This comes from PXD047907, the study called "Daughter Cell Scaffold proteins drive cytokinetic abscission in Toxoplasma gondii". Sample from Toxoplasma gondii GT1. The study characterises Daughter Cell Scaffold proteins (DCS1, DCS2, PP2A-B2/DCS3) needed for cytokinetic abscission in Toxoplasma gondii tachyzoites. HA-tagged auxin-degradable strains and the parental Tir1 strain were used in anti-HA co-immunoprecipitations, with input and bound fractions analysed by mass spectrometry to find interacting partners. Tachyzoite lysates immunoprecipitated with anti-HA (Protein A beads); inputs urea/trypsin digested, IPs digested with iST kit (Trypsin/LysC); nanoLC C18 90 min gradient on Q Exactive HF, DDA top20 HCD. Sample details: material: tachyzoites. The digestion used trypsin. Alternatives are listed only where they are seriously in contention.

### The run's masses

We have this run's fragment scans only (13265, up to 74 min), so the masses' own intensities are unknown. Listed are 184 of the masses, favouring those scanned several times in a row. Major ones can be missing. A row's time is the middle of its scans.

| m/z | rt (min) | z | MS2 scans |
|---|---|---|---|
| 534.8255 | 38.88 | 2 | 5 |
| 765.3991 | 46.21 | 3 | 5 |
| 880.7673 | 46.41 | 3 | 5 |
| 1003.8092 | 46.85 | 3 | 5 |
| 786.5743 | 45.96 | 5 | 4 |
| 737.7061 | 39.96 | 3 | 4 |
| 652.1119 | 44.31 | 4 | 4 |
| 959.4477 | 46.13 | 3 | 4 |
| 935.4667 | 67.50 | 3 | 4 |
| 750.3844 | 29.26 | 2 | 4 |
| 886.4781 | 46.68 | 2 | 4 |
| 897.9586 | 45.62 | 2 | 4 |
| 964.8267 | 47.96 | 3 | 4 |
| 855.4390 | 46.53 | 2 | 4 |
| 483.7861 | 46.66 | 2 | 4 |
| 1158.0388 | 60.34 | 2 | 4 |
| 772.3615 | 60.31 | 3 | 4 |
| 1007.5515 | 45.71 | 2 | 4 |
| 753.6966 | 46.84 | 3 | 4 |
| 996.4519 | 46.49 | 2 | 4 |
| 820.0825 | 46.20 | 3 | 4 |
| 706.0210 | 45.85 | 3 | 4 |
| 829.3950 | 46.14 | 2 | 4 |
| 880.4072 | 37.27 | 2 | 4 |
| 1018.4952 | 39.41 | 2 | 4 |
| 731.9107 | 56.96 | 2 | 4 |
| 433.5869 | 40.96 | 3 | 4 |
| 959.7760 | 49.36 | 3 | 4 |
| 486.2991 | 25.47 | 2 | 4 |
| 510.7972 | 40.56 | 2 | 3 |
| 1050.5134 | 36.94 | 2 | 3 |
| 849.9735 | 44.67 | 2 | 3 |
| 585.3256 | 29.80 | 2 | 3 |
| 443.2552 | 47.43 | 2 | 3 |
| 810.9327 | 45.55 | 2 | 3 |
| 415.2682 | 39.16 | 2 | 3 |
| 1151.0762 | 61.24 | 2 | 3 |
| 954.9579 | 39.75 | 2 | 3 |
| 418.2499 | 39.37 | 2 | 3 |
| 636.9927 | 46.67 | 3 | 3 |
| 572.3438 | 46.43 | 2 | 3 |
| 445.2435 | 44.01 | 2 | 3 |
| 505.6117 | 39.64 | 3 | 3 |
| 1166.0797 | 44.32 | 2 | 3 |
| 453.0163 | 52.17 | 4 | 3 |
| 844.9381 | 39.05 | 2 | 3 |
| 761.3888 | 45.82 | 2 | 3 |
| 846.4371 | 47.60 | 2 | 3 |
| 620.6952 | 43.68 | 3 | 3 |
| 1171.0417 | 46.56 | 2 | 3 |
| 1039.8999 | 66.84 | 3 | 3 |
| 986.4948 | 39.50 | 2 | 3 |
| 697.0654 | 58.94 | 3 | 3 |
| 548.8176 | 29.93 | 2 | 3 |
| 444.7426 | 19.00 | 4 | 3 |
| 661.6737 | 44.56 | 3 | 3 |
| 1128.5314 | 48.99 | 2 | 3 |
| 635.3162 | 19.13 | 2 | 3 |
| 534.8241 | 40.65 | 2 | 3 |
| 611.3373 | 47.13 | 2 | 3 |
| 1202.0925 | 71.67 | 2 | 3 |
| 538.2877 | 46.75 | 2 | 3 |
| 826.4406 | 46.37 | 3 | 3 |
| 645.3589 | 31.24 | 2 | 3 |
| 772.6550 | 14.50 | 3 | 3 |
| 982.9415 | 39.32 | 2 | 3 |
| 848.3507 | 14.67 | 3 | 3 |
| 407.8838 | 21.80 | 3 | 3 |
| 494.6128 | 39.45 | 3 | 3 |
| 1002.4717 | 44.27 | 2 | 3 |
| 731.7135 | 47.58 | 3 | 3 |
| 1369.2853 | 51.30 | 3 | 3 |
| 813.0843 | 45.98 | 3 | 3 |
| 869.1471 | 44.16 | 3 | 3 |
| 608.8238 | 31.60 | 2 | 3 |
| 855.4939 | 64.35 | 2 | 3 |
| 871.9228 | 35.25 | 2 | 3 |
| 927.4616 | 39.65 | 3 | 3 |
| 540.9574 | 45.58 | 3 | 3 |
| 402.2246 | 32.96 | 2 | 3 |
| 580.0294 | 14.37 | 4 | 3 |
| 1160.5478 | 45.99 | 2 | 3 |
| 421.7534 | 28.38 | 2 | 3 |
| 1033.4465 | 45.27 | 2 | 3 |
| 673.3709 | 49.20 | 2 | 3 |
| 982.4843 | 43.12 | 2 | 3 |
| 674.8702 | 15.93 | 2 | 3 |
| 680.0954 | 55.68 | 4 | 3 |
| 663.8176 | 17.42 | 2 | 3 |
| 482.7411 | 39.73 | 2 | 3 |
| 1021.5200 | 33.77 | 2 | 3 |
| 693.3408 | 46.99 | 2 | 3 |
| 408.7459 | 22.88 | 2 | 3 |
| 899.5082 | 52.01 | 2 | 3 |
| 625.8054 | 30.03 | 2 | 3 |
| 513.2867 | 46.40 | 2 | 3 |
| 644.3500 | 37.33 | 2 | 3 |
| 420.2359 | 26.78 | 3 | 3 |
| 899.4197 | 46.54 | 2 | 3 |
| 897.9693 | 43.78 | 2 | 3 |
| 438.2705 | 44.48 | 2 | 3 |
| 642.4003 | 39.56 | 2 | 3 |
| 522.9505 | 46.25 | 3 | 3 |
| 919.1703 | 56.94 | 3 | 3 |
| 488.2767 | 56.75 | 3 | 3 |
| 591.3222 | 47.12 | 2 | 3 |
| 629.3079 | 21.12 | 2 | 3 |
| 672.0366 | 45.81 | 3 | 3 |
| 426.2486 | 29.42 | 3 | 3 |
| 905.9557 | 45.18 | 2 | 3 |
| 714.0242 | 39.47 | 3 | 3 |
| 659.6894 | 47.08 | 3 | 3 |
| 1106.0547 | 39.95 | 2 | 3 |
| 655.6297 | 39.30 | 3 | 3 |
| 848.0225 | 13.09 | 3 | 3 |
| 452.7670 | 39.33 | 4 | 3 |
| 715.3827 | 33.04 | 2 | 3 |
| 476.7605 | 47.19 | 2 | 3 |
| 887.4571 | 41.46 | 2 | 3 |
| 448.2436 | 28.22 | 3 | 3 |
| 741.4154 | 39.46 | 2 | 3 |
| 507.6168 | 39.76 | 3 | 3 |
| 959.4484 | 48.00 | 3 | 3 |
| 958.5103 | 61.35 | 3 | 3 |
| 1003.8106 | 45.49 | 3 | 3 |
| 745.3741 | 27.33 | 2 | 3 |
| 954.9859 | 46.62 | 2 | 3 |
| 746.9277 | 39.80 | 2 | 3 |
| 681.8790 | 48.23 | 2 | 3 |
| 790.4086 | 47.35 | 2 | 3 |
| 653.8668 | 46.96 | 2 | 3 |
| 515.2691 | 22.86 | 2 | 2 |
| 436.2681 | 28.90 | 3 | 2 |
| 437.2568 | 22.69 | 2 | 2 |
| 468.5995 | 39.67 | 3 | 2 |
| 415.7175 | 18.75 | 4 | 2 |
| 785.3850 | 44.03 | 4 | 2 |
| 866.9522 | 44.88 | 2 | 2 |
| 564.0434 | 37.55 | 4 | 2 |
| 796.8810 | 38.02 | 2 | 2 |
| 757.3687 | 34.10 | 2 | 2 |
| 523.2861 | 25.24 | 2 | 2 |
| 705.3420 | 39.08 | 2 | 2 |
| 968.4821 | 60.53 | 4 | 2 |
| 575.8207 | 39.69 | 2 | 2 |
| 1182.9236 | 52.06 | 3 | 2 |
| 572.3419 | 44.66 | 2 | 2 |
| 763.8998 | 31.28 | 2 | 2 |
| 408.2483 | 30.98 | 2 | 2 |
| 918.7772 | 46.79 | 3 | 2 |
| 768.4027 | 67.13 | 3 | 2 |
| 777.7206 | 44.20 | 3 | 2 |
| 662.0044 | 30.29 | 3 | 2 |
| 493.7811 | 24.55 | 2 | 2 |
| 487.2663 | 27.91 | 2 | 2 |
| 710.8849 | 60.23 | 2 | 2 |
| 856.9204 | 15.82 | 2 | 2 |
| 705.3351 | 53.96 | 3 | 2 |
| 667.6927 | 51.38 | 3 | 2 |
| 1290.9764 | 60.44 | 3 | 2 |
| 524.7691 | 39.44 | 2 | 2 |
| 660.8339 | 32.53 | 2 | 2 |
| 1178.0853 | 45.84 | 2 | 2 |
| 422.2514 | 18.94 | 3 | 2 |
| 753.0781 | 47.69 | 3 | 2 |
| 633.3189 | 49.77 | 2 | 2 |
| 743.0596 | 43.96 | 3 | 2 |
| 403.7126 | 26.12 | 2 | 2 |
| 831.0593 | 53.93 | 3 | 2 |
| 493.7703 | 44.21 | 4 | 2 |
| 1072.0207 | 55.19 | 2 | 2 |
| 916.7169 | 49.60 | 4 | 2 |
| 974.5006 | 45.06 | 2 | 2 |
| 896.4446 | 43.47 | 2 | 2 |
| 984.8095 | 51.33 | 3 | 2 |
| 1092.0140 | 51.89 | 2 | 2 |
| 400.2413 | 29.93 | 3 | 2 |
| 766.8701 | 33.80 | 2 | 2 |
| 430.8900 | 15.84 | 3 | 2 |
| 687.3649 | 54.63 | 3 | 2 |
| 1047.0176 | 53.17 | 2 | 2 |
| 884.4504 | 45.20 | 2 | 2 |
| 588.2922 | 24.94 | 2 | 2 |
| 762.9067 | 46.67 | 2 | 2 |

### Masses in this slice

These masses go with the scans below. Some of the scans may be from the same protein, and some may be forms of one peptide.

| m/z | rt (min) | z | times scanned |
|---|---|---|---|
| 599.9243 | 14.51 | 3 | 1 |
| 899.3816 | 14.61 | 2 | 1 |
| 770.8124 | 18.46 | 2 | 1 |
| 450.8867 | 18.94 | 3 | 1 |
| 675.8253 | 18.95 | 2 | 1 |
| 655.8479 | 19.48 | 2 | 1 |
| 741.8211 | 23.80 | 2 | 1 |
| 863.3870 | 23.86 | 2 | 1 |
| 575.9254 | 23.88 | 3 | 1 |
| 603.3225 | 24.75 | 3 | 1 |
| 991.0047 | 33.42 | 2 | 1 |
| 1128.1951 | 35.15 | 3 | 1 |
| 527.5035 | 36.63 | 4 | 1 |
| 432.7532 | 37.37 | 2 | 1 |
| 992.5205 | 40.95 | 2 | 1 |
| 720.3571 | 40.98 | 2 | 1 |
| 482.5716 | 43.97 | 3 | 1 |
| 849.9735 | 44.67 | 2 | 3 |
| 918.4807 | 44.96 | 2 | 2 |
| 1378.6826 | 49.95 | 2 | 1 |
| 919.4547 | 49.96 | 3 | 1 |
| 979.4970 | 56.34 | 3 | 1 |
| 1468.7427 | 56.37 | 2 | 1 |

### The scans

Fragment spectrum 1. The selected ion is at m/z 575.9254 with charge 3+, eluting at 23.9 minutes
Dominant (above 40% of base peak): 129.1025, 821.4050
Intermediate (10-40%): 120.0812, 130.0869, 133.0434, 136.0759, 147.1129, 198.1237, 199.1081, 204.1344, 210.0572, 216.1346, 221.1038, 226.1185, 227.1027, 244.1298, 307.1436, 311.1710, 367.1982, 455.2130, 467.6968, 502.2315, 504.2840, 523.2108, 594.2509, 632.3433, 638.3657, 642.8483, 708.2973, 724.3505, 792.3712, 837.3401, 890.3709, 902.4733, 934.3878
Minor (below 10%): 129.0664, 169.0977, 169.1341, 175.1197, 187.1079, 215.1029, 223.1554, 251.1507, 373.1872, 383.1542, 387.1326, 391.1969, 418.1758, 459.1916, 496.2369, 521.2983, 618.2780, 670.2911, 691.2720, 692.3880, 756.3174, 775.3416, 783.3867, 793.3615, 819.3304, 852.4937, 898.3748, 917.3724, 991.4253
Fragment annotation:
147.1129,y1
307.1436,y2
523.2108,y4
594.2509,y5
708.2973,y6
837.3401,y7
934.3878,y8
467.6968,y8^2
244.1298,b2
391.1969,b3
504.2840,b4
632.3433,b5
792.3712,b6
129.1025,y1-H2O
130.0869,y1-NH3
418.1758,y3-H2O
691.2720,y6-NH3
819.3304,y7-H2O
917.3724,y8-NH3
459.1916,y8-NH3^2
226.1185,b2-H2O
227.1027,b2-NH3
373.1872,b3-H2O
775.3416,b6-NH3
216.1346,a2
387.1326,internal-C(cam)PE
120.0812,imm(F)
133.0434,imm(C(cam))
Possible identities:
1) DKFLQC(cam)PENASEC(cam)K (0.50)
2) DKFIQC(cam)PENASEC(cam)K (0.50)

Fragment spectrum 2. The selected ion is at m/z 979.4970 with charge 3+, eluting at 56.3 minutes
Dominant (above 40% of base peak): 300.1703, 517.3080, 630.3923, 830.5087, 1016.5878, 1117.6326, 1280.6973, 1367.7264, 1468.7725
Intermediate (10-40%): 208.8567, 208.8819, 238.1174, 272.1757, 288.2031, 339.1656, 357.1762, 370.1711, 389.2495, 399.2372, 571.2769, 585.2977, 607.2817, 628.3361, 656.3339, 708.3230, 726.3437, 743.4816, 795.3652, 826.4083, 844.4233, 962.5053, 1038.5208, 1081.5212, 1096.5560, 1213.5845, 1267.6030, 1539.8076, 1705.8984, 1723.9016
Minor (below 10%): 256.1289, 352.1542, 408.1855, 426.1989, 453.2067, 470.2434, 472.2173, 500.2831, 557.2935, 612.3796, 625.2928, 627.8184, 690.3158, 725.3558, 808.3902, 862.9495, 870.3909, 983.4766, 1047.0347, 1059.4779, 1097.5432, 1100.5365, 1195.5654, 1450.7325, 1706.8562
Fragment annotation:
288.2031,y2
389.2495,y3
517.3080,y4
630.3923,y5
743.4816,y6
830.5087,y7
1016.5878,y8
1117.6326,y9
1280.6973,y10
1367.7264,y11
1468.7725,y12
1539.8076,y13
1723.9016,y15
1047.0347,y19^2
300.1703,b2
399.2372,b3
585.2977,b5
656.3339,b6
844.4233,b8
1213.5845,b12
500.2831,y4-NH3
612.3796,y5-H2O
1705.8984,y15-H2O
1706.8562,y15-NH3
1038.5208,y19-NH3^2
725.3558,b7-H2O
826.4083,b8-H2O
1081.5212,b11-H2O
1195.5654,b12-H2O
272.1757,a2
238.1174,internal-PSA-H2O
256.1289,internal-PSA
357.1762,internal-VGEA
370.1711,internal-PSAN
472.2173,internal-WVGE
Possible identities:
1) LWVGEASTPSANPSATSYTWSLLQTLR (0.99)

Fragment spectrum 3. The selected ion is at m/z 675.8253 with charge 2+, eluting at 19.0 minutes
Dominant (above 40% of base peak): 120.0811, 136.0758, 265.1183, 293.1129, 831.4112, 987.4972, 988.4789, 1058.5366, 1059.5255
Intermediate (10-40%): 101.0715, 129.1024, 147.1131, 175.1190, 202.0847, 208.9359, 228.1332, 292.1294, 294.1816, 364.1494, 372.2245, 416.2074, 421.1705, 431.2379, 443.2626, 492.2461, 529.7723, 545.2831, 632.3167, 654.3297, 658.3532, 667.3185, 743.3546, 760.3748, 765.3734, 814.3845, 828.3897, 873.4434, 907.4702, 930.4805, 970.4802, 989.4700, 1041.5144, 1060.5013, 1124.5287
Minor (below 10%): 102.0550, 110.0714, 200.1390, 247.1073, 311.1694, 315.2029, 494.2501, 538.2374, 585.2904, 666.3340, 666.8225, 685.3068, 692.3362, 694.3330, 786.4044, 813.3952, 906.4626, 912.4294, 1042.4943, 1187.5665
Fragment annotation:
147.1131,y1
294.1816,y2
431.2379,y3
545.2831,y4
632.3167,y5
760.3748,y6
831.4112,y7
416.2074,y7^2
930.4805,y8
987.4972,y9
494.2501,y9^2
1058.5366,y10
529.7723,y10^2
1187.5665,y11
293.1129,b2
364.1494,b3
421.1705,b4
129.1024,y1-H2O
743.3546,y6-NH3
813.3952,y7-H2O
814.3845,y7-NH3
970.4802,y9-NH3
1041.5144,y10-NH3
585.2904,y11-H2O^2
265.1183,a2
666.8225,precursor-H2O^2
667.3185,precursor-NH3^2
228.1332,internal-AGV
101.0715,imm(Q)
102.0550,imm(E)
110.0714,imm(H)
120.0811,imm(F)
136.0758,imm(Y)
Possible identities:
1) YEAGVAQSNHFK (0.99)

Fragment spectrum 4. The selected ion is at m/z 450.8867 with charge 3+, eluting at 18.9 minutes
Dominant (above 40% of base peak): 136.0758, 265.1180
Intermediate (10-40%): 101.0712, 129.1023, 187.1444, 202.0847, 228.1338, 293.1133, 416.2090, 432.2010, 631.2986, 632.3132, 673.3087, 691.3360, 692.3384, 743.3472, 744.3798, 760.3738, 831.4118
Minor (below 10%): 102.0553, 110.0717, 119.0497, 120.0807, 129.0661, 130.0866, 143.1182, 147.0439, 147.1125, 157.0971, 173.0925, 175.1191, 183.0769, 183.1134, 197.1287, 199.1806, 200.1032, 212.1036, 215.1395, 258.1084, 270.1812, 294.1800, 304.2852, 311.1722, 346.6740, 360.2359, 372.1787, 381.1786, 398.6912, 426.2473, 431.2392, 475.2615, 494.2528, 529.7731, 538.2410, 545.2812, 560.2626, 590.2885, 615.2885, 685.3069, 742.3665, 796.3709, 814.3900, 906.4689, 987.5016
The same neutral mass as scan 3, in a different charge state and at about the same time. Shared peaks include that scan's y4, y5, y6, y7, y7^2, y9, y9^2 and y10^2.
Fragment annotation:
147.1125,y1
294.1800,y2
431.2392,y3
545.2812,y4
632.3132,y5
760.3738,y6
831.4118,y7
416.2090,y7^2
987.5016,y9
494.2528,y9^2
529.7731,y10^2
293.1133,b2
129.1023,y1-H2O
130.0866,y1-NH3
615.2885,y5-NH3
742.3665,y6-H2O
743.3472,y6-NH3
372.1787,y6-NH3^2
814.3900,y7-NH3
265.1180,a2
129.0661,internal-AG
157.0971,internal-GV
200.1032,internal-AQ
228.1338,internal-AGV
258.1084,internal-EAG
101.0712,imm(Q)
102.0553,imm(E)
110.0717,imm(H)
120.0807,imm(F)
136.0758,imm(Y)
Possible identities:
1) YEAGVAQSNHFK (0.99)

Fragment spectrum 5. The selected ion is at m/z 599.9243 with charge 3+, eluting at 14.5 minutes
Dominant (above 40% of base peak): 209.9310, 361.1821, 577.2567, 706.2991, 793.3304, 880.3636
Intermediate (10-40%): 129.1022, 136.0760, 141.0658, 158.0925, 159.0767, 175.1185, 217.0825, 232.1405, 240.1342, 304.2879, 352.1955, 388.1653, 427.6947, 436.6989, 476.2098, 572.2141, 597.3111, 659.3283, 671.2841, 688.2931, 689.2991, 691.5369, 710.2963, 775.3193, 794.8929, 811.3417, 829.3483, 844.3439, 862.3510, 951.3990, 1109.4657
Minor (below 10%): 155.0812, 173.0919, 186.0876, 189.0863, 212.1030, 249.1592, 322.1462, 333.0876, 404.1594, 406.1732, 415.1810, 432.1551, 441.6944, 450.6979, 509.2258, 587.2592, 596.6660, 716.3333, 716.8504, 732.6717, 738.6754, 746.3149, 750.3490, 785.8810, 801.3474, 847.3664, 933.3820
Fragment annotation:
175.1185,y1
232.1405,y2
361.1821,y3
476.2098,y4
577.2567,y5
706.2991,y6
793.3304,y7
880.3636,y8
951.3990,y9
1109.4657,y11
746.3149,b7
847.3664,b8
158.0925,y1-NH3
688.2931,y6-H2O
775.3193,y7-H2O
388.1653,y7-H2O^2
862.3510,y8-H2O
933.3820,y9-H2O
240.1342,b2-H2O
572.2141,b5-H2O
671.2841,b6-H2O
829.3483,b8-H2O
415.1810,b8-H2O^2
450.6979,b9-H2O^2
141.0658,internal-GT-H2O
155.0812,internal-TA-H2O
159.0767,internal-GT
173.0919,internal-TA
189.0863,internal-SE-CO
217.0825,internal-SE
333.0876,internal-C(cam)DG
404.1594,internal-KC(cam)D
432.1551,internal-C(cam)DGV
Possible identities:
1) EKC(cam)DGVGTASSETDEGR (0.99)

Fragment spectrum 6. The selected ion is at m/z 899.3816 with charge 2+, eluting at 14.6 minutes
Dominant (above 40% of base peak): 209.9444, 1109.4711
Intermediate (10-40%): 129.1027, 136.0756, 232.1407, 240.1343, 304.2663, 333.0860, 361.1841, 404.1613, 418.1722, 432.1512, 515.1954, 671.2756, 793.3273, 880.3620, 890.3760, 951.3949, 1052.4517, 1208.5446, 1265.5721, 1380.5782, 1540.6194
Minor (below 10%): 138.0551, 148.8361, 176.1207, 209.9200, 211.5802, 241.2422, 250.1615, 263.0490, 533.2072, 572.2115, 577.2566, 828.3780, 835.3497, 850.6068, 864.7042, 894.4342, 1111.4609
Same neutral mass as scan 5, at another charge and at about the same time. Recurring here: that scan's y2, y3, y5, y7, y8, y9 and y11.
Fragment annotation:
232.1407,y2
361.1841,y3
577.2566,y5
793.3273,y7
880.3620,y8
951.3949,y9
1052.4517,y10
1109.4711,y11
1208.5446,y12
1265.5721,y13
1380.5782,y14
1540.6194,y15
418.1722,b3
533.2072,b4
240.1343,b2-H2O
515.1954,b4-H2O
572.2115,b5-H2O
671.2756,b6-H2O
890.3760,precursor-H2O^2
333.0860,internal-C(cam)DG
404.1613,internal-KC(cam)D
Possible identities:
1) EKC(cam)DGVGTASSETDEGR (0.99)

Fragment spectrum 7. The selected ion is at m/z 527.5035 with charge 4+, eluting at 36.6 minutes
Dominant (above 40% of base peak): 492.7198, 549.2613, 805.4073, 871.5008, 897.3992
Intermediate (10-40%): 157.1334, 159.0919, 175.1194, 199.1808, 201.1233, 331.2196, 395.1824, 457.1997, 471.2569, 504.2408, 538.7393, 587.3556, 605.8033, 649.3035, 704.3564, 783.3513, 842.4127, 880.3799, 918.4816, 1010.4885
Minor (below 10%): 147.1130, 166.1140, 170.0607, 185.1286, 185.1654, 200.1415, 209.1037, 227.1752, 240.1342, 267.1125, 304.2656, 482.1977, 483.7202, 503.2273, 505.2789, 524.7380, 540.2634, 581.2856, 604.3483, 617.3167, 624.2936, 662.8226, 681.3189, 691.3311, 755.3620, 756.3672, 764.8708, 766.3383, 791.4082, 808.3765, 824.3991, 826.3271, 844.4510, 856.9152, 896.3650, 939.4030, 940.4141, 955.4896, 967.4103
Fragment annotation:
175.1194,y1
331.2196,y2
166.1140,y2^2
457.1997,y7^2
492.7198,y8^2
549.2613,y9^2
605.8033,y10^2
662.8226,y11^2
691.3311,y12^2
764.8708,y13^2
808.3765,y14^2
856.9152,y15^2
395.1824,b3
783.3513,b7
897.3992,b8
1010.4885,b9
649.3035,y5-NH3
896.3650,y7-NH3
967.4103,y8-NH3
483.7202,y8-H2O^2
540.2634,y9-H2O^2
756.3672,y13-NH3^2
880.3799,b8-NH3
755.3620,a7
157.1334,internal-LA-CO
185.1286,internal-LA
199.1808,internal-LL-CO
209.1037,internal-AH
227.1752,internal-LL
503.2273,internal-PSFGN
159.0919,imm(W)
Possible identities:
1) WAHPSFGNLLASC(cam)GYDRR (0.99)

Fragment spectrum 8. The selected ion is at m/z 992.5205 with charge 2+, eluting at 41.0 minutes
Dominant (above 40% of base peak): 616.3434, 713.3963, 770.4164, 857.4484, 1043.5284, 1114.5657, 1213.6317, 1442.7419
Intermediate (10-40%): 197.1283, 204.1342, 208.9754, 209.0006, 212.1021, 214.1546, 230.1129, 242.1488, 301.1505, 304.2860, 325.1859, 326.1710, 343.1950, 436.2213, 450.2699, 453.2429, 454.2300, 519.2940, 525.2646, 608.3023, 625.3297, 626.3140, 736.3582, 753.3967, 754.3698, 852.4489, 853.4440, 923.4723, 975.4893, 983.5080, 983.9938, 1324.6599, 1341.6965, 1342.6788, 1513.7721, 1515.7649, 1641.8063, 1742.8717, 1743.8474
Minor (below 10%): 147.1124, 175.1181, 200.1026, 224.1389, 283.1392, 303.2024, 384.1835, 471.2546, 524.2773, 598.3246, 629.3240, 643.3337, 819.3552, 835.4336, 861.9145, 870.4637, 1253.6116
Fragment annotation:
147.1124,y1
519.2940,y5
616.3434,y6
713.3963,y7
770.4164,y8
857.4484,y9
1043.5284,y10
1114.5657,y11
1213.6317,y12
1341.6965,y13
1442.7419,y14
1513.7721,y15
1742.8717,y17
242.1488,b2
343.1950,b3
471.2546,b4
643.3337,b6
870.4637,b8
1324.6599,y13-NH3
224.1389,b2-H2O
325.1859,b3-H2O
326.1710,b3-NH3
453.2429,b4-H2O
454.2300,b4-NH3
524.2773,b5-H2O
525.2646,b5-NH3
625.3297,b6-H2O
626.3140,b6-NH3
754.3698,b7-NH3
852.4489,b8-H2O
853.4440,b8-NH3
1253.6116,b12-H2O
214.1546,a2
983.5080,precursor-H2O^2
983.9938,precursor-NH3^2
200.1026,internal-QA
212.1021,internal-TQ-H2O
230.1129,internal-TQ
283.1392,internal-TQA-H2O
301.1505,internal-TQA
Possible identities:
1) QLTQATQVAWSGPPPGFAK (0.99)

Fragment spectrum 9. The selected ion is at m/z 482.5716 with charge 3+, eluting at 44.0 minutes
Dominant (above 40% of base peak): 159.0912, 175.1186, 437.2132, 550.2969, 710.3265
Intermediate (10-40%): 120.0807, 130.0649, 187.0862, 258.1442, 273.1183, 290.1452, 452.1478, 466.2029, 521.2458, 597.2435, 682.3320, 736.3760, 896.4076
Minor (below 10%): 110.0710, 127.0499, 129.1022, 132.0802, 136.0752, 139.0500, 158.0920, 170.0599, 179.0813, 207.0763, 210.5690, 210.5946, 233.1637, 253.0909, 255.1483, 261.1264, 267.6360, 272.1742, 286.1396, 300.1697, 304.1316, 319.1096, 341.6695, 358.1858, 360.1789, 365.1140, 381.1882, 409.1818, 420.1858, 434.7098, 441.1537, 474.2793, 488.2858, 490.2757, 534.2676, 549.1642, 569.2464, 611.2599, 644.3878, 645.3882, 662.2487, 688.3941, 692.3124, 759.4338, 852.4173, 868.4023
Fragment annotation:
175.1186,y1
290.1452,y2
437.2132,y3
550.2969,y4
736.3760,y5
409.1818,b4
466.2029,b5
597.2435,b6
710.3265,b7
896.4076,b8
158.0920,y1-NH3
273.1183,y2-NH3
420.1858,y3-NH3
210.5946,y3-NH3^2
360.1789,y5-NH3^2
692.3124,b7-H2O
129.1022,a2
381.1882,a4
569.2464,a6
682.3320,a7
253.0909,internal-DH
272.1742,internal-LW-CO
300.1697,internal-LW
441.1537,internal-DHGM
110.0710,imm(H)
120.0807,imm(F)
159.0912,imm(W)
Possible identities:
1) GVDHGMLWLFDR (0.99)

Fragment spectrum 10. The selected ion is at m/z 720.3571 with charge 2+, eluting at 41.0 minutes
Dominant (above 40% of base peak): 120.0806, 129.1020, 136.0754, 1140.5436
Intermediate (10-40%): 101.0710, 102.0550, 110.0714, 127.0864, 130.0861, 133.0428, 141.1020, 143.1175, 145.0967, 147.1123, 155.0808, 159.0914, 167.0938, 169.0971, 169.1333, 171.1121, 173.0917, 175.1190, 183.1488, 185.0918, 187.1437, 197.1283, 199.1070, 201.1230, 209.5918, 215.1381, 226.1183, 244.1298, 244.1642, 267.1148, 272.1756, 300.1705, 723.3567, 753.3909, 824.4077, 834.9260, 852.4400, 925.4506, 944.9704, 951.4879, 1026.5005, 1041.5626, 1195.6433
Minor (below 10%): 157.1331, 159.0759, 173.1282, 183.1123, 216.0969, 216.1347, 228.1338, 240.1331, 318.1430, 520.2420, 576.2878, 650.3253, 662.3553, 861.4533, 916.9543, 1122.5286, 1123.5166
Fragment annotation:
175.1190,y1
576.2878,y4
723.3567,y5
824.4077,y6
925.4506,y7
1026.5005,y8
1140.5436,y9
300.1705,b2
1122.5286,y9-H2O
1123.5166,y9-NH3
272.1756,a2
101.0710,imm(Q)
120.0806,imm(F)
133.0428,imm(C(cam))
159.0914,imm(W)
Possible identities:
1) LWNTTTFQC(cam)LR (0.99)

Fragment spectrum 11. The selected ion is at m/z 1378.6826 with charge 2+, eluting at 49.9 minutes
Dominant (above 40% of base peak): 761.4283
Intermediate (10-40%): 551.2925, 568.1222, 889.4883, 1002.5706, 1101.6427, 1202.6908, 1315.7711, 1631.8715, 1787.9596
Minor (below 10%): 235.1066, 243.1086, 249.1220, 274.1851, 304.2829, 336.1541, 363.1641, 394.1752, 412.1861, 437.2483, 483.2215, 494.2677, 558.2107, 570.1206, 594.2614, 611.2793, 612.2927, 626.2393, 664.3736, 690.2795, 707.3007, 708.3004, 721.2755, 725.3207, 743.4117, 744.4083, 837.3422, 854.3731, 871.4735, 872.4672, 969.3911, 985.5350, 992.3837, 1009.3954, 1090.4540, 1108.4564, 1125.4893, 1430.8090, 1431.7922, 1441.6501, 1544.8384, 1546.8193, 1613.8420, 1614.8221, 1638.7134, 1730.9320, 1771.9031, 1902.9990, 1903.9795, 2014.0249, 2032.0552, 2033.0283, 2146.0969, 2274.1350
Fragment annotation:
274.1851,y2
437.2483,y3
494.2677,y4
551.2925,y5
664.3736,y6
761.4283,y7
889.4883,y8
1002.5706,y9
1101.6427,y10
1202.6908,y11
1315.7711,y12
1430.8090,y13
1544.8384,y14
1631.8715,y15
1730.9320,y16
1787.9596,y17
1902.9990,y18
2032.0552,y19
2146.0969,y20
2274.1350,y21
249.1220,b2
412.1861,b3
483.2215,b4
611.2793,b5
725.3207,b6
854.3731,b7
969.3911,b8
1125.4893,b10
744.4083,y7-NH3
872.4672,y8-NH3
985.5350,y9-NH3
1613.8420,y15-H2O
1614.8221,y15-NH3
2014.0249,y19-H2O
394.1752,b3-H2O
594.2614,b5-NH3
707.3007,b6-H2O
708.3004,b6-NH3
837.3422,b7-NH3
1009.3954,b9-NH3
1108.4564,b10-NH3
1638.7134,b15-NH3
235.1066,internal-YA
243.1086,internal-QN
336.1541,internal-TYA
363.1641,internal-YAQ
Possible identities:
1) FTYAQNEDGVSNDLTVLQPLGGYVR (0.99)

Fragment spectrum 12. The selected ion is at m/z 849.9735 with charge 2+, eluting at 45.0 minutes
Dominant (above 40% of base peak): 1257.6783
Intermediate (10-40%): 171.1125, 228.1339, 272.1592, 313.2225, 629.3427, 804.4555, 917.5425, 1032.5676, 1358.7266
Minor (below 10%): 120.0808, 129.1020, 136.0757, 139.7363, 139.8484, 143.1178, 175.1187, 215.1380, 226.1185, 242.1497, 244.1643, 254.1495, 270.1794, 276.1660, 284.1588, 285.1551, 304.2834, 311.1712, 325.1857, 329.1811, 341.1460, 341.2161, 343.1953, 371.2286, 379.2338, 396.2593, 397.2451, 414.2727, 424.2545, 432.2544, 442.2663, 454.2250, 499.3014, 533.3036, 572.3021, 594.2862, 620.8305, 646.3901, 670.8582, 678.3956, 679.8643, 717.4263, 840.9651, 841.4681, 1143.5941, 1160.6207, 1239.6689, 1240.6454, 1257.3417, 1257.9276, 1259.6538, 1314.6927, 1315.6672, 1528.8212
Fragment annotation:
175.1187,y1
276.1660,y2
432.2544,y4
533.3036,y5
646.3901,y6
717.4263,y7
804.4555,y8
917.5425,y9
1032.5676,y10
1160.6207,y11
1257.6783,y12
629.3427,y12^2
1358.7266,y13
679.8643,y13^2
1528.8212,y15
171.1125,b2
228.1339,b3
341.2161,b4
442.2663,b5
1143.5941,y11-NH3
572.3021,y11-NH3^2
1239.6689,y12-H2O
1240.6454,y12-NH3
620.8305,y12-NH3^2
670.8582,y13-H2O^2
424.2545,b5-H2O
143.1178,a2
313.2225,a4
414.2727,a5
840.9651,precursor-H2O^2
215.1380,internal-LT
226.1185,internal-PQ
254.1495,internal-GLT-H2O
270.1794,internal-VGL
272.1592,internal-GLT
341.1460,internal-PQD
343.1953,internal-ALTG
371.2286,internal-VGLT
841.4681,precursor-H2O^2 13C
Possible identities:
1) AVGLTPQDLSALTGVTR (0.99)

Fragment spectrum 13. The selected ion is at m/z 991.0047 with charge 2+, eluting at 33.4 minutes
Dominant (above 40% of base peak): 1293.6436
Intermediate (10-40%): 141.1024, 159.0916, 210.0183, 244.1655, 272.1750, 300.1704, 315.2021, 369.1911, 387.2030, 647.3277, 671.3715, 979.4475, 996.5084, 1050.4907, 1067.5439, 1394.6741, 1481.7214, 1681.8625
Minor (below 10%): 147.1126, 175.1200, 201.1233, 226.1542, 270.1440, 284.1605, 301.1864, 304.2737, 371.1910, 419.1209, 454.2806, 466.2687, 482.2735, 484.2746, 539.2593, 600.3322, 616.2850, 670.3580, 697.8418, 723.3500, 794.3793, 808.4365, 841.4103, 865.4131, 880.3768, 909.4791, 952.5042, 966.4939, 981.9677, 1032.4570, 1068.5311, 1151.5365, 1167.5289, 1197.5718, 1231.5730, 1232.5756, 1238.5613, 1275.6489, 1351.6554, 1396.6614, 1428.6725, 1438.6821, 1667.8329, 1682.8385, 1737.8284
Fragment annotation:
147.1126,y1
244.1655,y2
315.2021,y3
600.3322,y6
671.3715,y7
808.4365,y8
909.4791,y9
996.5084,y10
1067.5439,y11
1293.6436,y13
647.3277,y13^2
1394.6741,y14
697.8418,y14^2
1481.7214,y15
841.4103,y17^2
300.1704,b2
387.2030,b3
1438.6821,b14
1737.8284,b17
226.1542,y2-H2O
1275.6489,y13-H2O
369.1911,b3-H2O
482.2735,b4-H2O
670.3580,b6-H2O
272.1750,a2
201.1233,internal-SL
159.0916,imm(W)
Possible identities:
1) LWSLSTPEASTHAGEVAPK (0.99)

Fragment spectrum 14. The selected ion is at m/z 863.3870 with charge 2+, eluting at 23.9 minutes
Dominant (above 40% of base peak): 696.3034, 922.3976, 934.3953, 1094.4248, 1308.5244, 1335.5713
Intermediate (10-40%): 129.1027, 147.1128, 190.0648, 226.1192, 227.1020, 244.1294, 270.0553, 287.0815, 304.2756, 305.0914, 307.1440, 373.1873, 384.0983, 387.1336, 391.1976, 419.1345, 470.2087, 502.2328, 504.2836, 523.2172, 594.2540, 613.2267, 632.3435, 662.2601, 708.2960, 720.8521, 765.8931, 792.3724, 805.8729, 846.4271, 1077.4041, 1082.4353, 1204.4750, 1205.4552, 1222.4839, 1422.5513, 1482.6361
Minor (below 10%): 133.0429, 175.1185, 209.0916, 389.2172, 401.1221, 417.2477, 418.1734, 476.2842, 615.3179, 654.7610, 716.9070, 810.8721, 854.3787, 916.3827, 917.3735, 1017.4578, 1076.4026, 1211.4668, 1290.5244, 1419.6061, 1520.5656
Fragment annotation:
147.1128,y1
307.1440,y2
523.2172,y4
594.2540,y5
708.2960,y6
934.3953,y8
1094.4248,y9
1222.4839,y10
1335.5713,y11
1482.6361,y12
805.8729,y13^2
244.1294,b2
391.1976,b3
504.2836,b4
632.3435,b5
792.3724,b6
129.1027,y1-H2O
418.1734,y3-H2O
916.3827,y8-H2O
917.3735,y8-NH3
1077.4041,y9-NH3
1204.4750,y10-H2O
1205.4552,y10-NH3
226.1192,b2-H2O
227.1020,b2-NH3
373.1873,b3-H2O
615.3179,b5-NH3
476.2842,a4
854.3787,precursor-H2O^2
387.1336,internal-C(cam)PE
389.2172,internal-FLQ
133.0429,imm(C(cam))
Possible identities:
1) DKFLQC(cam)PENASEC(cam)K (0.50)
2) DKFIQC(cam)PENASEC(cam)K (0.50)

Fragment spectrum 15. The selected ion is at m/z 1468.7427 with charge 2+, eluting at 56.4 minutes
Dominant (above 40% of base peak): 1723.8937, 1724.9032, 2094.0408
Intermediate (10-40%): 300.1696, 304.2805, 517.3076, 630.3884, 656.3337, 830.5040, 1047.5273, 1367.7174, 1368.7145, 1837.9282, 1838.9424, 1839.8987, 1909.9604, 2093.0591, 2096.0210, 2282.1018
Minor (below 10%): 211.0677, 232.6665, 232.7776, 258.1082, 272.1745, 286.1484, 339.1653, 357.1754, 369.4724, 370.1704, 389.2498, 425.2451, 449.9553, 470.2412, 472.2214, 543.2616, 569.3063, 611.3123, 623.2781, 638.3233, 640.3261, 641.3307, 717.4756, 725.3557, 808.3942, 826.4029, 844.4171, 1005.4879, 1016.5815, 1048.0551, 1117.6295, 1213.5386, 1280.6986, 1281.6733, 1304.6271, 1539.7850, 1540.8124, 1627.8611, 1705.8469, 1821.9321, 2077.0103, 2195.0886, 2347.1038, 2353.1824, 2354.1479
The same neutral mass as scan 2, in a different charge state and at about the same time. Recurring here: scan 2's y4, y5, y7, y8, y9, y10, y11 and y15.
Fragment annotation:
389.2498,y3
517.3076,y4
630.3884,y5
830.5040,y7
1016.5815,y8
1117.6295,y9
1280.6986,y10
1367.7174,y11
1723.8937,y15
1837.9282,y16
2093.0591,y19
300.1696,b2
656.3337,b6
844.4171,b8
638.3233,b6-H2O
725.3557,b7-H2O
826.4029,b8-H2O
272.1745,a2
258.1082,internal-GEA
357.1754,internal-VGEA
370.1704,internal-PSAN
1368.7145,y11 13C
1724.9032,y15 13C
1838.9424,y16 13C
Possible identities:
1) LWVGEASTPSANPSATSYTWSLLQTLR (0.99)

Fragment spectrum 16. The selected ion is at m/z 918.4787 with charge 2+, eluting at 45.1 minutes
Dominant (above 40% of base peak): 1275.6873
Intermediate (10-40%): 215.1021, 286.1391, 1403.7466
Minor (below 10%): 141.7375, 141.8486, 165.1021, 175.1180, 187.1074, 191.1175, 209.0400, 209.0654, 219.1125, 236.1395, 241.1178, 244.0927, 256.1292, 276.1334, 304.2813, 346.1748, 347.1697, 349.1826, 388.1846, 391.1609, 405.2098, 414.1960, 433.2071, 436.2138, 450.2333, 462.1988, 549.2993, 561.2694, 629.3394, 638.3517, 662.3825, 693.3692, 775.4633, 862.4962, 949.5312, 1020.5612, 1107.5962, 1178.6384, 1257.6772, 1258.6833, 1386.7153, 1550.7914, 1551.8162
Fragment annotation:
175.1180,y1
349.1826,y3
436.2138,y4
549.2993,y5
662.3825,y6
775.4633,y7
862.4962,y8
949.5312,y9
1020.5612,y10
1107.5962,y11
1178.6384,y12
1275.6873,y13
638.3517,y13^2
1403.7466,y14
215.1021,b2
286.1391,b3
433.2071,b4
561.2694,b5
1257.6772,y13-H2O
629.3394,y13-H2O^2
1386.7153,y14-NH3
693.3692,y14-H2O^2
187.1074,a2
405.2098,a4
191.1175,internal-AF-CO
219.1125,internal-AF
256.1292,internal-PAS
276.1334,internal-FQ
347.1697,internal-AFQ
414.1960,internal-PASAS
1258.6833,y13-H2O 13C
Possible identities:
1) DVAFQPASASSLLLSSSR (0.99)

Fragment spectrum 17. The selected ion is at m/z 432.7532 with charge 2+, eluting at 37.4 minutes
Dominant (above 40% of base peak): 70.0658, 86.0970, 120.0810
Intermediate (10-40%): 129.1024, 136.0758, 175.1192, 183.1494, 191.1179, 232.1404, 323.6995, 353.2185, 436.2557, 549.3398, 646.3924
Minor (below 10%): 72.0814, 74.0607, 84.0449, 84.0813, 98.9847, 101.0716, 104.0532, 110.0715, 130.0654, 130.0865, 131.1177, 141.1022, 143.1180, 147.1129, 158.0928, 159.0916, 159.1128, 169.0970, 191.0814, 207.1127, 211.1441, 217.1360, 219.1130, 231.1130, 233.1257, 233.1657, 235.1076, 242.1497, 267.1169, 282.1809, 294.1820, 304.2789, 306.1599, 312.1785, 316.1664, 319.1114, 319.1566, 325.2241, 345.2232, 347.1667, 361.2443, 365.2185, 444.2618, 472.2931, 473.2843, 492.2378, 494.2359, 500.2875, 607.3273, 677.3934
Fragment annotation:
147.1129,y1
294.1820,y2
365.2185,y3
436.2557,y4
549.3398,y5
646.3924,y6
323.6995,y6^2
219.1130,b2
316.1664,b3
500.2875,b5
129.1024,y1-H2O
130.0865,y1-NH3
191.1179,a2
472.2931,a5
141.1022,internal-AP-CO
169.0970,internal-AP
183.1494,internal-PL-CO
211.1441,internal-PL
282.1809,internal-APL
353.2185,internal-APLA
70.0658,imm(P)
84.0813,imm(K-NH3)
86.0970,imm(L/I)
120.0810,imm(F)
Possible identities:
1) FAPLAAFK (0.99)

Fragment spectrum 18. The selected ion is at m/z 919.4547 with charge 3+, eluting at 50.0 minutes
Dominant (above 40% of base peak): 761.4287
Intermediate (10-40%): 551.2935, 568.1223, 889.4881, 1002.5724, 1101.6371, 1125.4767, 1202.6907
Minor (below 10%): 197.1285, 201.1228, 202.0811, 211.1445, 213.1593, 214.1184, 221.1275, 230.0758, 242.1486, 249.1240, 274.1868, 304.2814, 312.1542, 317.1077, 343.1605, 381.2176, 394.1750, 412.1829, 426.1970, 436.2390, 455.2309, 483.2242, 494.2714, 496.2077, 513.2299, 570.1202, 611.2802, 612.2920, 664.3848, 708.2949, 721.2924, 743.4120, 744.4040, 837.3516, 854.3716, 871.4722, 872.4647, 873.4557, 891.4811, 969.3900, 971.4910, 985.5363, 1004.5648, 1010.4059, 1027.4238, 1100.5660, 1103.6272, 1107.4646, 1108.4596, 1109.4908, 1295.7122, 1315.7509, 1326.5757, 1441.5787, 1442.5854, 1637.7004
The same neutral mass as scan 11, at another charge and at about the same time. The peaks in common include scan 11's y5, y6, y7, y8, y9, y10, y11 and y12.
Fragment annotation:
274.1868,y2
494.2714,y4
551.2935,y5
664.3848,y6
761.4287,y7
381.2176,y7^2
889.4881,y8
1002.5724,y9
1101.6371,y10
1202.6907,y11
1315.7509,y12
249.1240,b2
412.1829,b3
483.2242,b4
611.2802,b5
854.3716,b7
969.3900,b8
1125.4767,b10
1326.5757,b12
1441.5787,b13
744.4040,y7-NH3
872.4647,y8-NH3
985.5363,y9-NH3
394.1750,b3-H2O
708.2949,b6-NH3
837.3516,b7-NH3
1107.4646,b10-H2O
1108.4596,b10-NH3
1637.7004,b15-H2O
221.1275,a2
455.2309,a4
201.1228,internal-TV
202.0811,internal-SN
211.1445,internal-PL
213.1593,internal-VL
230.0758,internal-ND
242.1486,internal-LQ
317.1077,internal-SND
343.1605,internal-NDL
1442.5854,b13 13C
Possible identities:
1) FTYAQNEDGVSNDLTVLQPLGGYVR (0.99)

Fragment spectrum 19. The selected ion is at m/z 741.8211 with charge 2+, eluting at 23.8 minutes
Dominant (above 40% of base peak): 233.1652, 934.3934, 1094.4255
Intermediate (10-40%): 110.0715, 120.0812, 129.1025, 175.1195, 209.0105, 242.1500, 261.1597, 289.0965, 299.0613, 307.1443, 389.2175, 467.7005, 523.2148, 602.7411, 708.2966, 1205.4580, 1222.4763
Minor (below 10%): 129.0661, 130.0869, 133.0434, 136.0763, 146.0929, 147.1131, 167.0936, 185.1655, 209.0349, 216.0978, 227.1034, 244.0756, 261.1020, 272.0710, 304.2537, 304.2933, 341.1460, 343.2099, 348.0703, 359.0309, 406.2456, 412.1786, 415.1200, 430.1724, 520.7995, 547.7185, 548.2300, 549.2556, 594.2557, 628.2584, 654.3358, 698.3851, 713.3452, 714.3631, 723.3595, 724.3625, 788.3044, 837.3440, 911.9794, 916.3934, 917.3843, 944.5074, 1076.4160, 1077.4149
Fragment annotation:
147.1131,y1
307.1443,y2
523.2148,y4
594.2557,y5
708.2966,y6
837.3440,y7
934.3934,y8
467.7005,y8^2
1094.4255,y9
547.7185,y9^2
1222.4763,y10
261.1597,b2
389.2175,b3
549.2556,b4
129.1025,y1-H2O
130.0869,y1-NH3
916.3934,y8-H2O
1076.4160,y9-H2O
1205.4580,y10-NH3
602.7411,y10-H2O^2
233.1652,a2
227.1034,internal-PE
242.1500,internal-LQ
261.1020,internal-QC(cam)-CO
289.0965,internal-QC(cam)
341.1460,internal-PEN
628.2584,internal-PENASE
120.0812,imm(F)
133.0434,imm(C(cam))
Possible identities:
1) FLQC(cam)PENASEC(cam)K (0.50)
2) FIQC(cam)PENASEC(cam)K (0.50)

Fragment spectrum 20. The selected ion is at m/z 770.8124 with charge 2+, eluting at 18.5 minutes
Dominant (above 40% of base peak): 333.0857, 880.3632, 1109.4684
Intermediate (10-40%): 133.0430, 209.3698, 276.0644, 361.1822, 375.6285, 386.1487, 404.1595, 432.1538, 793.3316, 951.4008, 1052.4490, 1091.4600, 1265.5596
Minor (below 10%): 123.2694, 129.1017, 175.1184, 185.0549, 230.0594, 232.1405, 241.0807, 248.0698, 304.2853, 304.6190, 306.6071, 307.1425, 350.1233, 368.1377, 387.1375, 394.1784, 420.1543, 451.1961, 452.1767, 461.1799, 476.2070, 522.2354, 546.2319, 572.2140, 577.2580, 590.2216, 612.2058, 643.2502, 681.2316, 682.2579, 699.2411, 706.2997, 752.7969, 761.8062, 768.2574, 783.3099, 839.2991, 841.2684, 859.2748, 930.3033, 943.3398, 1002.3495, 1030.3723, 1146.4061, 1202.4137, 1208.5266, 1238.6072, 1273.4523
Relative to scan 6, the neutral mass is about 257.14 Da lighter. The peaks in common include that scan's y5, y7, y8, y9, y10, y11, y12 and y13. Shifted by that mass: that scan's b4 to 276.0644 (b2 here).
Fragment annotation:
175.1184,y1
232.1405,y2
361.1822,y3
476.2070,y4
577.2580,y5
706.2997,y6
793.3316,y7
880.3632,y8
951.4008,y9
1052.4490,y10
1109.4684,y11
1208.5266,y12
1265.5596,y13
276.0644,b2
333.0857,b3
432.1538,b4
590.2216,b6
1091.4600,y11-H2O
546.2319,y11-H2O^2
572.2140,b6-H2O
643.2502,b7-H2O
133.0430,a1
248.0698,a2
404.1595,a4
761.8062,precursor-H2O^2
Possible identities:
1) C(cam)DGVGTASSETDEGR (0.99)

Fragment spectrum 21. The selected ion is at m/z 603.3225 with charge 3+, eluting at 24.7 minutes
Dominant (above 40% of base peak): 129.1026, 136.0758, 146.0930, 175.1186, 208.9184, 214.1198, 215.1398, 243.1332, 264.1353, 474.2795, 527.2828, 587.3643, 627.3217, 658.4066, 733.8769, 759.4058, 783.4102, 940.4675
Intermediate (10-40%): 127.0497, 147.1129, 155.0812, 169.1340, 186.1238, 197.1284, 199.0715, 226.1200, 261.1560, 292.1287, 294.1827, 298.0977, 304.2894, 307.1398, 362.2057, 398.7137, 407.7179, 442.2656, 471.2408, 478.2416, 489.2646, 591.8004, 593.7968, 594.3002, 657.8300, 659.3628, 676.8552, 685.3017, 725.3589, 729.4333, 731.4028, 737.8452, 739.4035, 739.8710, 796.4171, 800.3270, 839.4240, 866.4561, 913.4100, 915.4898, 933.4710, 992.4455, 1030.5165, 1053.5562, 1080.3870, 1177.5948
Fragment annotation:
175.1186,y1
659.3628,y6
796.4171,y7
398.7137,y7^2
940.4675,y9
1053.5562,y10
527.2828,y10^2
591.8004,y11^2
627.3217,y12^2
676.8552,y13^2
733.8769,y14^2
783.4102,y15^2
243.1332,b2
725.3589,y14-NH3^2
215.1398,a2
Possible identities:
1) ELVNVAELGSHGNANKR (0.99)

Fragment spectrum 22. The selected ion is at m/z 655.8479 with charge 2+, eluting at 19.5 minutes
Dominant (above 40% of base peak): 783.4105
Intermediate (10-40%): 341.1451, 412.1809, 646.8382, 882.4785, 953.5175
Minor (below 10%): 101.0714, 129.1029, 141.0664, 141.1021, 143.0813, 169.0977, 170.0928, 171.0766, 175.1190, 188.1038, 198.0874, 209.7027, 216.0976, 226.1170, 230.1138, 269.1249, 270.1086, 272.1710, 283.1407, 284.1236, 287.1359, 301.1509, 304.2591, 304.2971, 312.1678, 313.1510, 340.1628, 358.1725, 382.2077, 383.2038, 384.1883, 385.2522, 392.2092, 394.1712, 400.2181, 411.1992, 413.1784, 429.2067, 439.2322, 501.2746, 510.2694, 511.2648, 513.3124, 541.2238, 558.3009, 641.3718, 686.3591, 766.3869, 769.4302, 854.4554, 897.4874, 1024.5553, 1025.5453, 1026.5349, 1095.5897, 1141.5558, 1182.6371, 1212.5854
Fragment annotation:
175.1190,y1
501.2746,y4
558.3009,y5
686.3591,y6
783.4105,y7
392.2092,y7^2
882.4785,y8
953.5175,y9
1024.5553,y10
1095.5897,y11
216.0976,b2
287.1359,b3
358.1725,b4
429.2067,b5
766.3869,y7-NH3
383.2038,y7-H2O^2
198.0874,b2-H2O
269.1249,b3-H2O
270.1086,b3-NH3
340.1628,b4-H2O
341.1451,b4-NH3
411.1992,b5-H2O
412.1809,b5-NH3
510.2694,b6-H2O
101.0714,a1
188.1038,a2
646.8382,precursor-H2O^2
143.0813,internal-AA
226.1170,internal-PQ
230.1138,internal-QT
283.1407,internal-PQG
301.1509,internal-SAAA
382.2077,internal-VPQG
384.1883,internal-GPQT
Possible identities:
1) QSAAAVPQGPQTR (0.99)
Probable second peptide in the scan: PADEQQQQLPR/2 at m/z 655.33, with b2 169.0977, y2 272.1710, b3 284.1236, y4 513.3124, b5 541.2238, y5 641.3718, y6 769.4302, y7 897.4874, y8 1026.5349, y9 1141.5558

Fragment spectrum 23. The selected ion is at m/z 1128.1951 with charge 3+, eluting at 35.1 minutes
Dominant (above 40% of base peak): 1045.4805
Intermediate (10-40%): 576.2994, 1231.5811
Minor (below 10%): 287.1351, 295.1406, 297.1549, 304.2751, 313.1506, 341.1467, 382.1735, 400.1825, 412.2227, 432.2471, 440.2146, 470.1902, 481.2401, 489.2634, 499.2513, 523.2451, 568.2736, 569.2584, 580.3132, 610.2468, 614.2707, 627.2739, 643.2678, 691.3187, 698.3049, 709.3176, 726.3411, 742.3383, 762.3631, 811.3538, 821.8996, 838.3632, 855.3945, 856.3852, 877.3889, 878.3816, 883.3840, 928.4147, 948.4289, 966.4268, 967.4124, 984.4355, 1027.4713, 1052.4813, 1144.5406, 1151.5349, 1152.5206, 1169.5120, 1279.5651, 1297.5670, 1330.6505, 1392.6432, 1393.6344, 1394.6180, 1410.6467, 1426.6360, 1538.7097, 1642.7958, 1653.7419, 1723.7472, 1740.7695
Fragment annotation:
432.2471,y4
489.2634,y5
576.2994,y6
762.3631,y8
877.3889,y9
948.4289,y10
1045.4805,y11
523.2451,y11^2
1144.5406,y12
1231.5811,y13
1330.6505,y14
1642.7958,y17
821.8996,y17^2
287.1351,b3
627.2739,b6
726.3411,b7
984.4355,b9
1169.5120,b11
1297.5670,b12
1410.6467,b13
1538.7097,b15
1653.7419,b16
1740.7695,b17
1027.4713,y11-H2O
610.2468,b6-NH3
709.3176,b7-NH3
838.3632,b8-NH3
1279.5651,b12-H2O
1392.6432,b13-H2O
1393.6344,b13-NH3
1723.7472,b17-NH3
295.1406,internal-PSQ-H2O
313.1506,internal-PSQ
341.1467,internal-PNE
400.1825,internal-SPSQ
412.2227,internal-PSQV
440.2146,internal-PNEV
470.1902,internal-PADAD
499.2513,internal-PSQVS
569.2584,internal-PNEVE
698.3049,internal-PNEVEE
Possible identities:
1) TNAPNEVEEGQQLGADSPSQVSVPADADSGPTSK (0.99)

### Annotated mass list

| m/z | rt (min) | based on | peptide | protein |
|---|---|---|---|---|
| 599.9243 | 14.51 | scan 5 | EKC(cam)DGVGTASSETDEGR | Perforin-like protein PLP1 (S7UUF6) |
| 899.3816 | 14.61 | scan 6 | EKC(cam)DGVGTASSETDEGR | Perforin-like protein PLP1 (S7UUF6) |
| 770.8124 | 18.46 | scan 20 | C(cam)DGVGTASSETDEGR | Perforin-like protein PLP1 (S7UUF6) |
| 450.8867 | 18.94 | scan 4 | YEAGVAQSNHFK | Perforin-like protein PLP1 (S7UUF6) |
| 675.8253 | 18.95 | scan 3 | YEAGVAQSNHFK | Perforin-like protein PLP1 (S7UUF6) |
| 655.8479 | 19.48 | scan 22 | QSAAAVPQGPQTR | WD domain, G-beta repeat-containing protein (A0A125YTV7) |
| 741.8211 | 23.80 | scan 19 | FLQC(cam)PENASEC(cam)K (I or L uncertain) | Perforin-like protein PLP1 (S7UUF6) |
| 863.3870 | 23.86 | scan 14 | DKFLQC(cam)PENASEC(cam)K (I or L uncertain) | Perforin-like protein PLP1 (S7UUF6) |
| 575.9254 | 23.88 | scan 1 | DKFLQC(cam)PENASEC(cam)K (I or L uncertain) | Perforin-like protein PLP1 (S7UUF6) |
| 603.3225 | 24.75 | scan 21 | ELVNVAELGSHGNANKR | Perforin-like protein PLP1 (S7UUF6) |
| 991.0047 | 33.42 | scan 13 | LWSLSTPEASTHAGEVAPK | WD domain, G-beta repeat-containing protein (A0A125YTV7) |
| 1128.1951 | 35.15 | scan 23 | TNAPNEVEEGQQLGADSPSQVSVPADADSGPTSK | Perforin-like protein PLP1 (S7UUF6) |
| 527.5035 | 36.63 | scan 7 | WAHPSFGNLLASC(cam)GYDRR | WD domain, G-beta repeat-containing protein (A0A125YTV7) |
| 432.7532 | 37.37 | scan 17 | FAPLAAFK | Putative notchless (A0A125YN31) |
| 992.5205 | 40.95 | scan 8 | QLTQATQVAWSGPPPGFAK | Perforin-like protein PLP1 (S7UUF6) |
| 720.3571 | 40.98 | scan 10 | LWNTTTFQC(cam)LR | Putative notchless (A0A125YN31) |
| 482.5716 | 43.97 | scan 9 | GVDHGMLWLFDR | Perforin-like protein PLP1 (S7UUF6) |
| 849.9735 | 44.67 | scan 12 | AVGLTPQDLSALTGVTR | Perforin-like protein PLP1 (S7UUF6) |
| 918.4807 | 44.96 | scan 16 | DVAFQPASASSLLLSSSR | WD domain, G-beta repeat-containing protein (A0A125YTV7) |
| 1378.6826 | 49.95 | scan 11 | FTYAQNEDGVSNDLTVLQPLGGYVR | Perforin-like protein PLP1 (S7UUF6) |
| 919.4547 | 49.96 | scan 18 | FTYAQNEDGVSNDLTVLQPLGGYVR | Perforin-like protein PLP1 (S7UUF6) |
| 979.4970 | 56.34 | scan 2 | LWVGEASTPSANPSATSYTWSLLQTLR | WD domain, G-beta repeat-containing protein (A0A125YTV7) |
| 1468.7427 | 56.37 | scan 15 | LWVGEASTPSANPSATSYTWSLLQTLR | WD domain, G-beta repeat-containing protein (A0A125YTV7) |

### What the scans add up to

- Scans 1, 3, 4, 5, 6, 8, 9, 11, 12, 14, 18, 19, 20, 21 and 23: 11 peptides of Perforin-like protein PLP1 (TGGT1_204130, S7UUF6). These scans cover residues 510-534, 605-616, 805-821, 826-844, 879-895, 991-1007, 1042-1055, 1060-1071 and 1113-1146 of its 1161 residues.
- Scans 2, 7, 13, 15, 16 and 22: 5 peptides of WD domain, G-beta repeat-containing protein (TGGT1_201700, A0A125YTV7). These scans cover residues 41-59, 79-96, 102-114, 251-268 and 281-307 of its 654 residues.
- Scans 10 and 17: 2 peptides of Putative notchless (TGGT1_215740, A0A125YN31). These scans cover residues 121-128 and 271-281 of its 527 residues.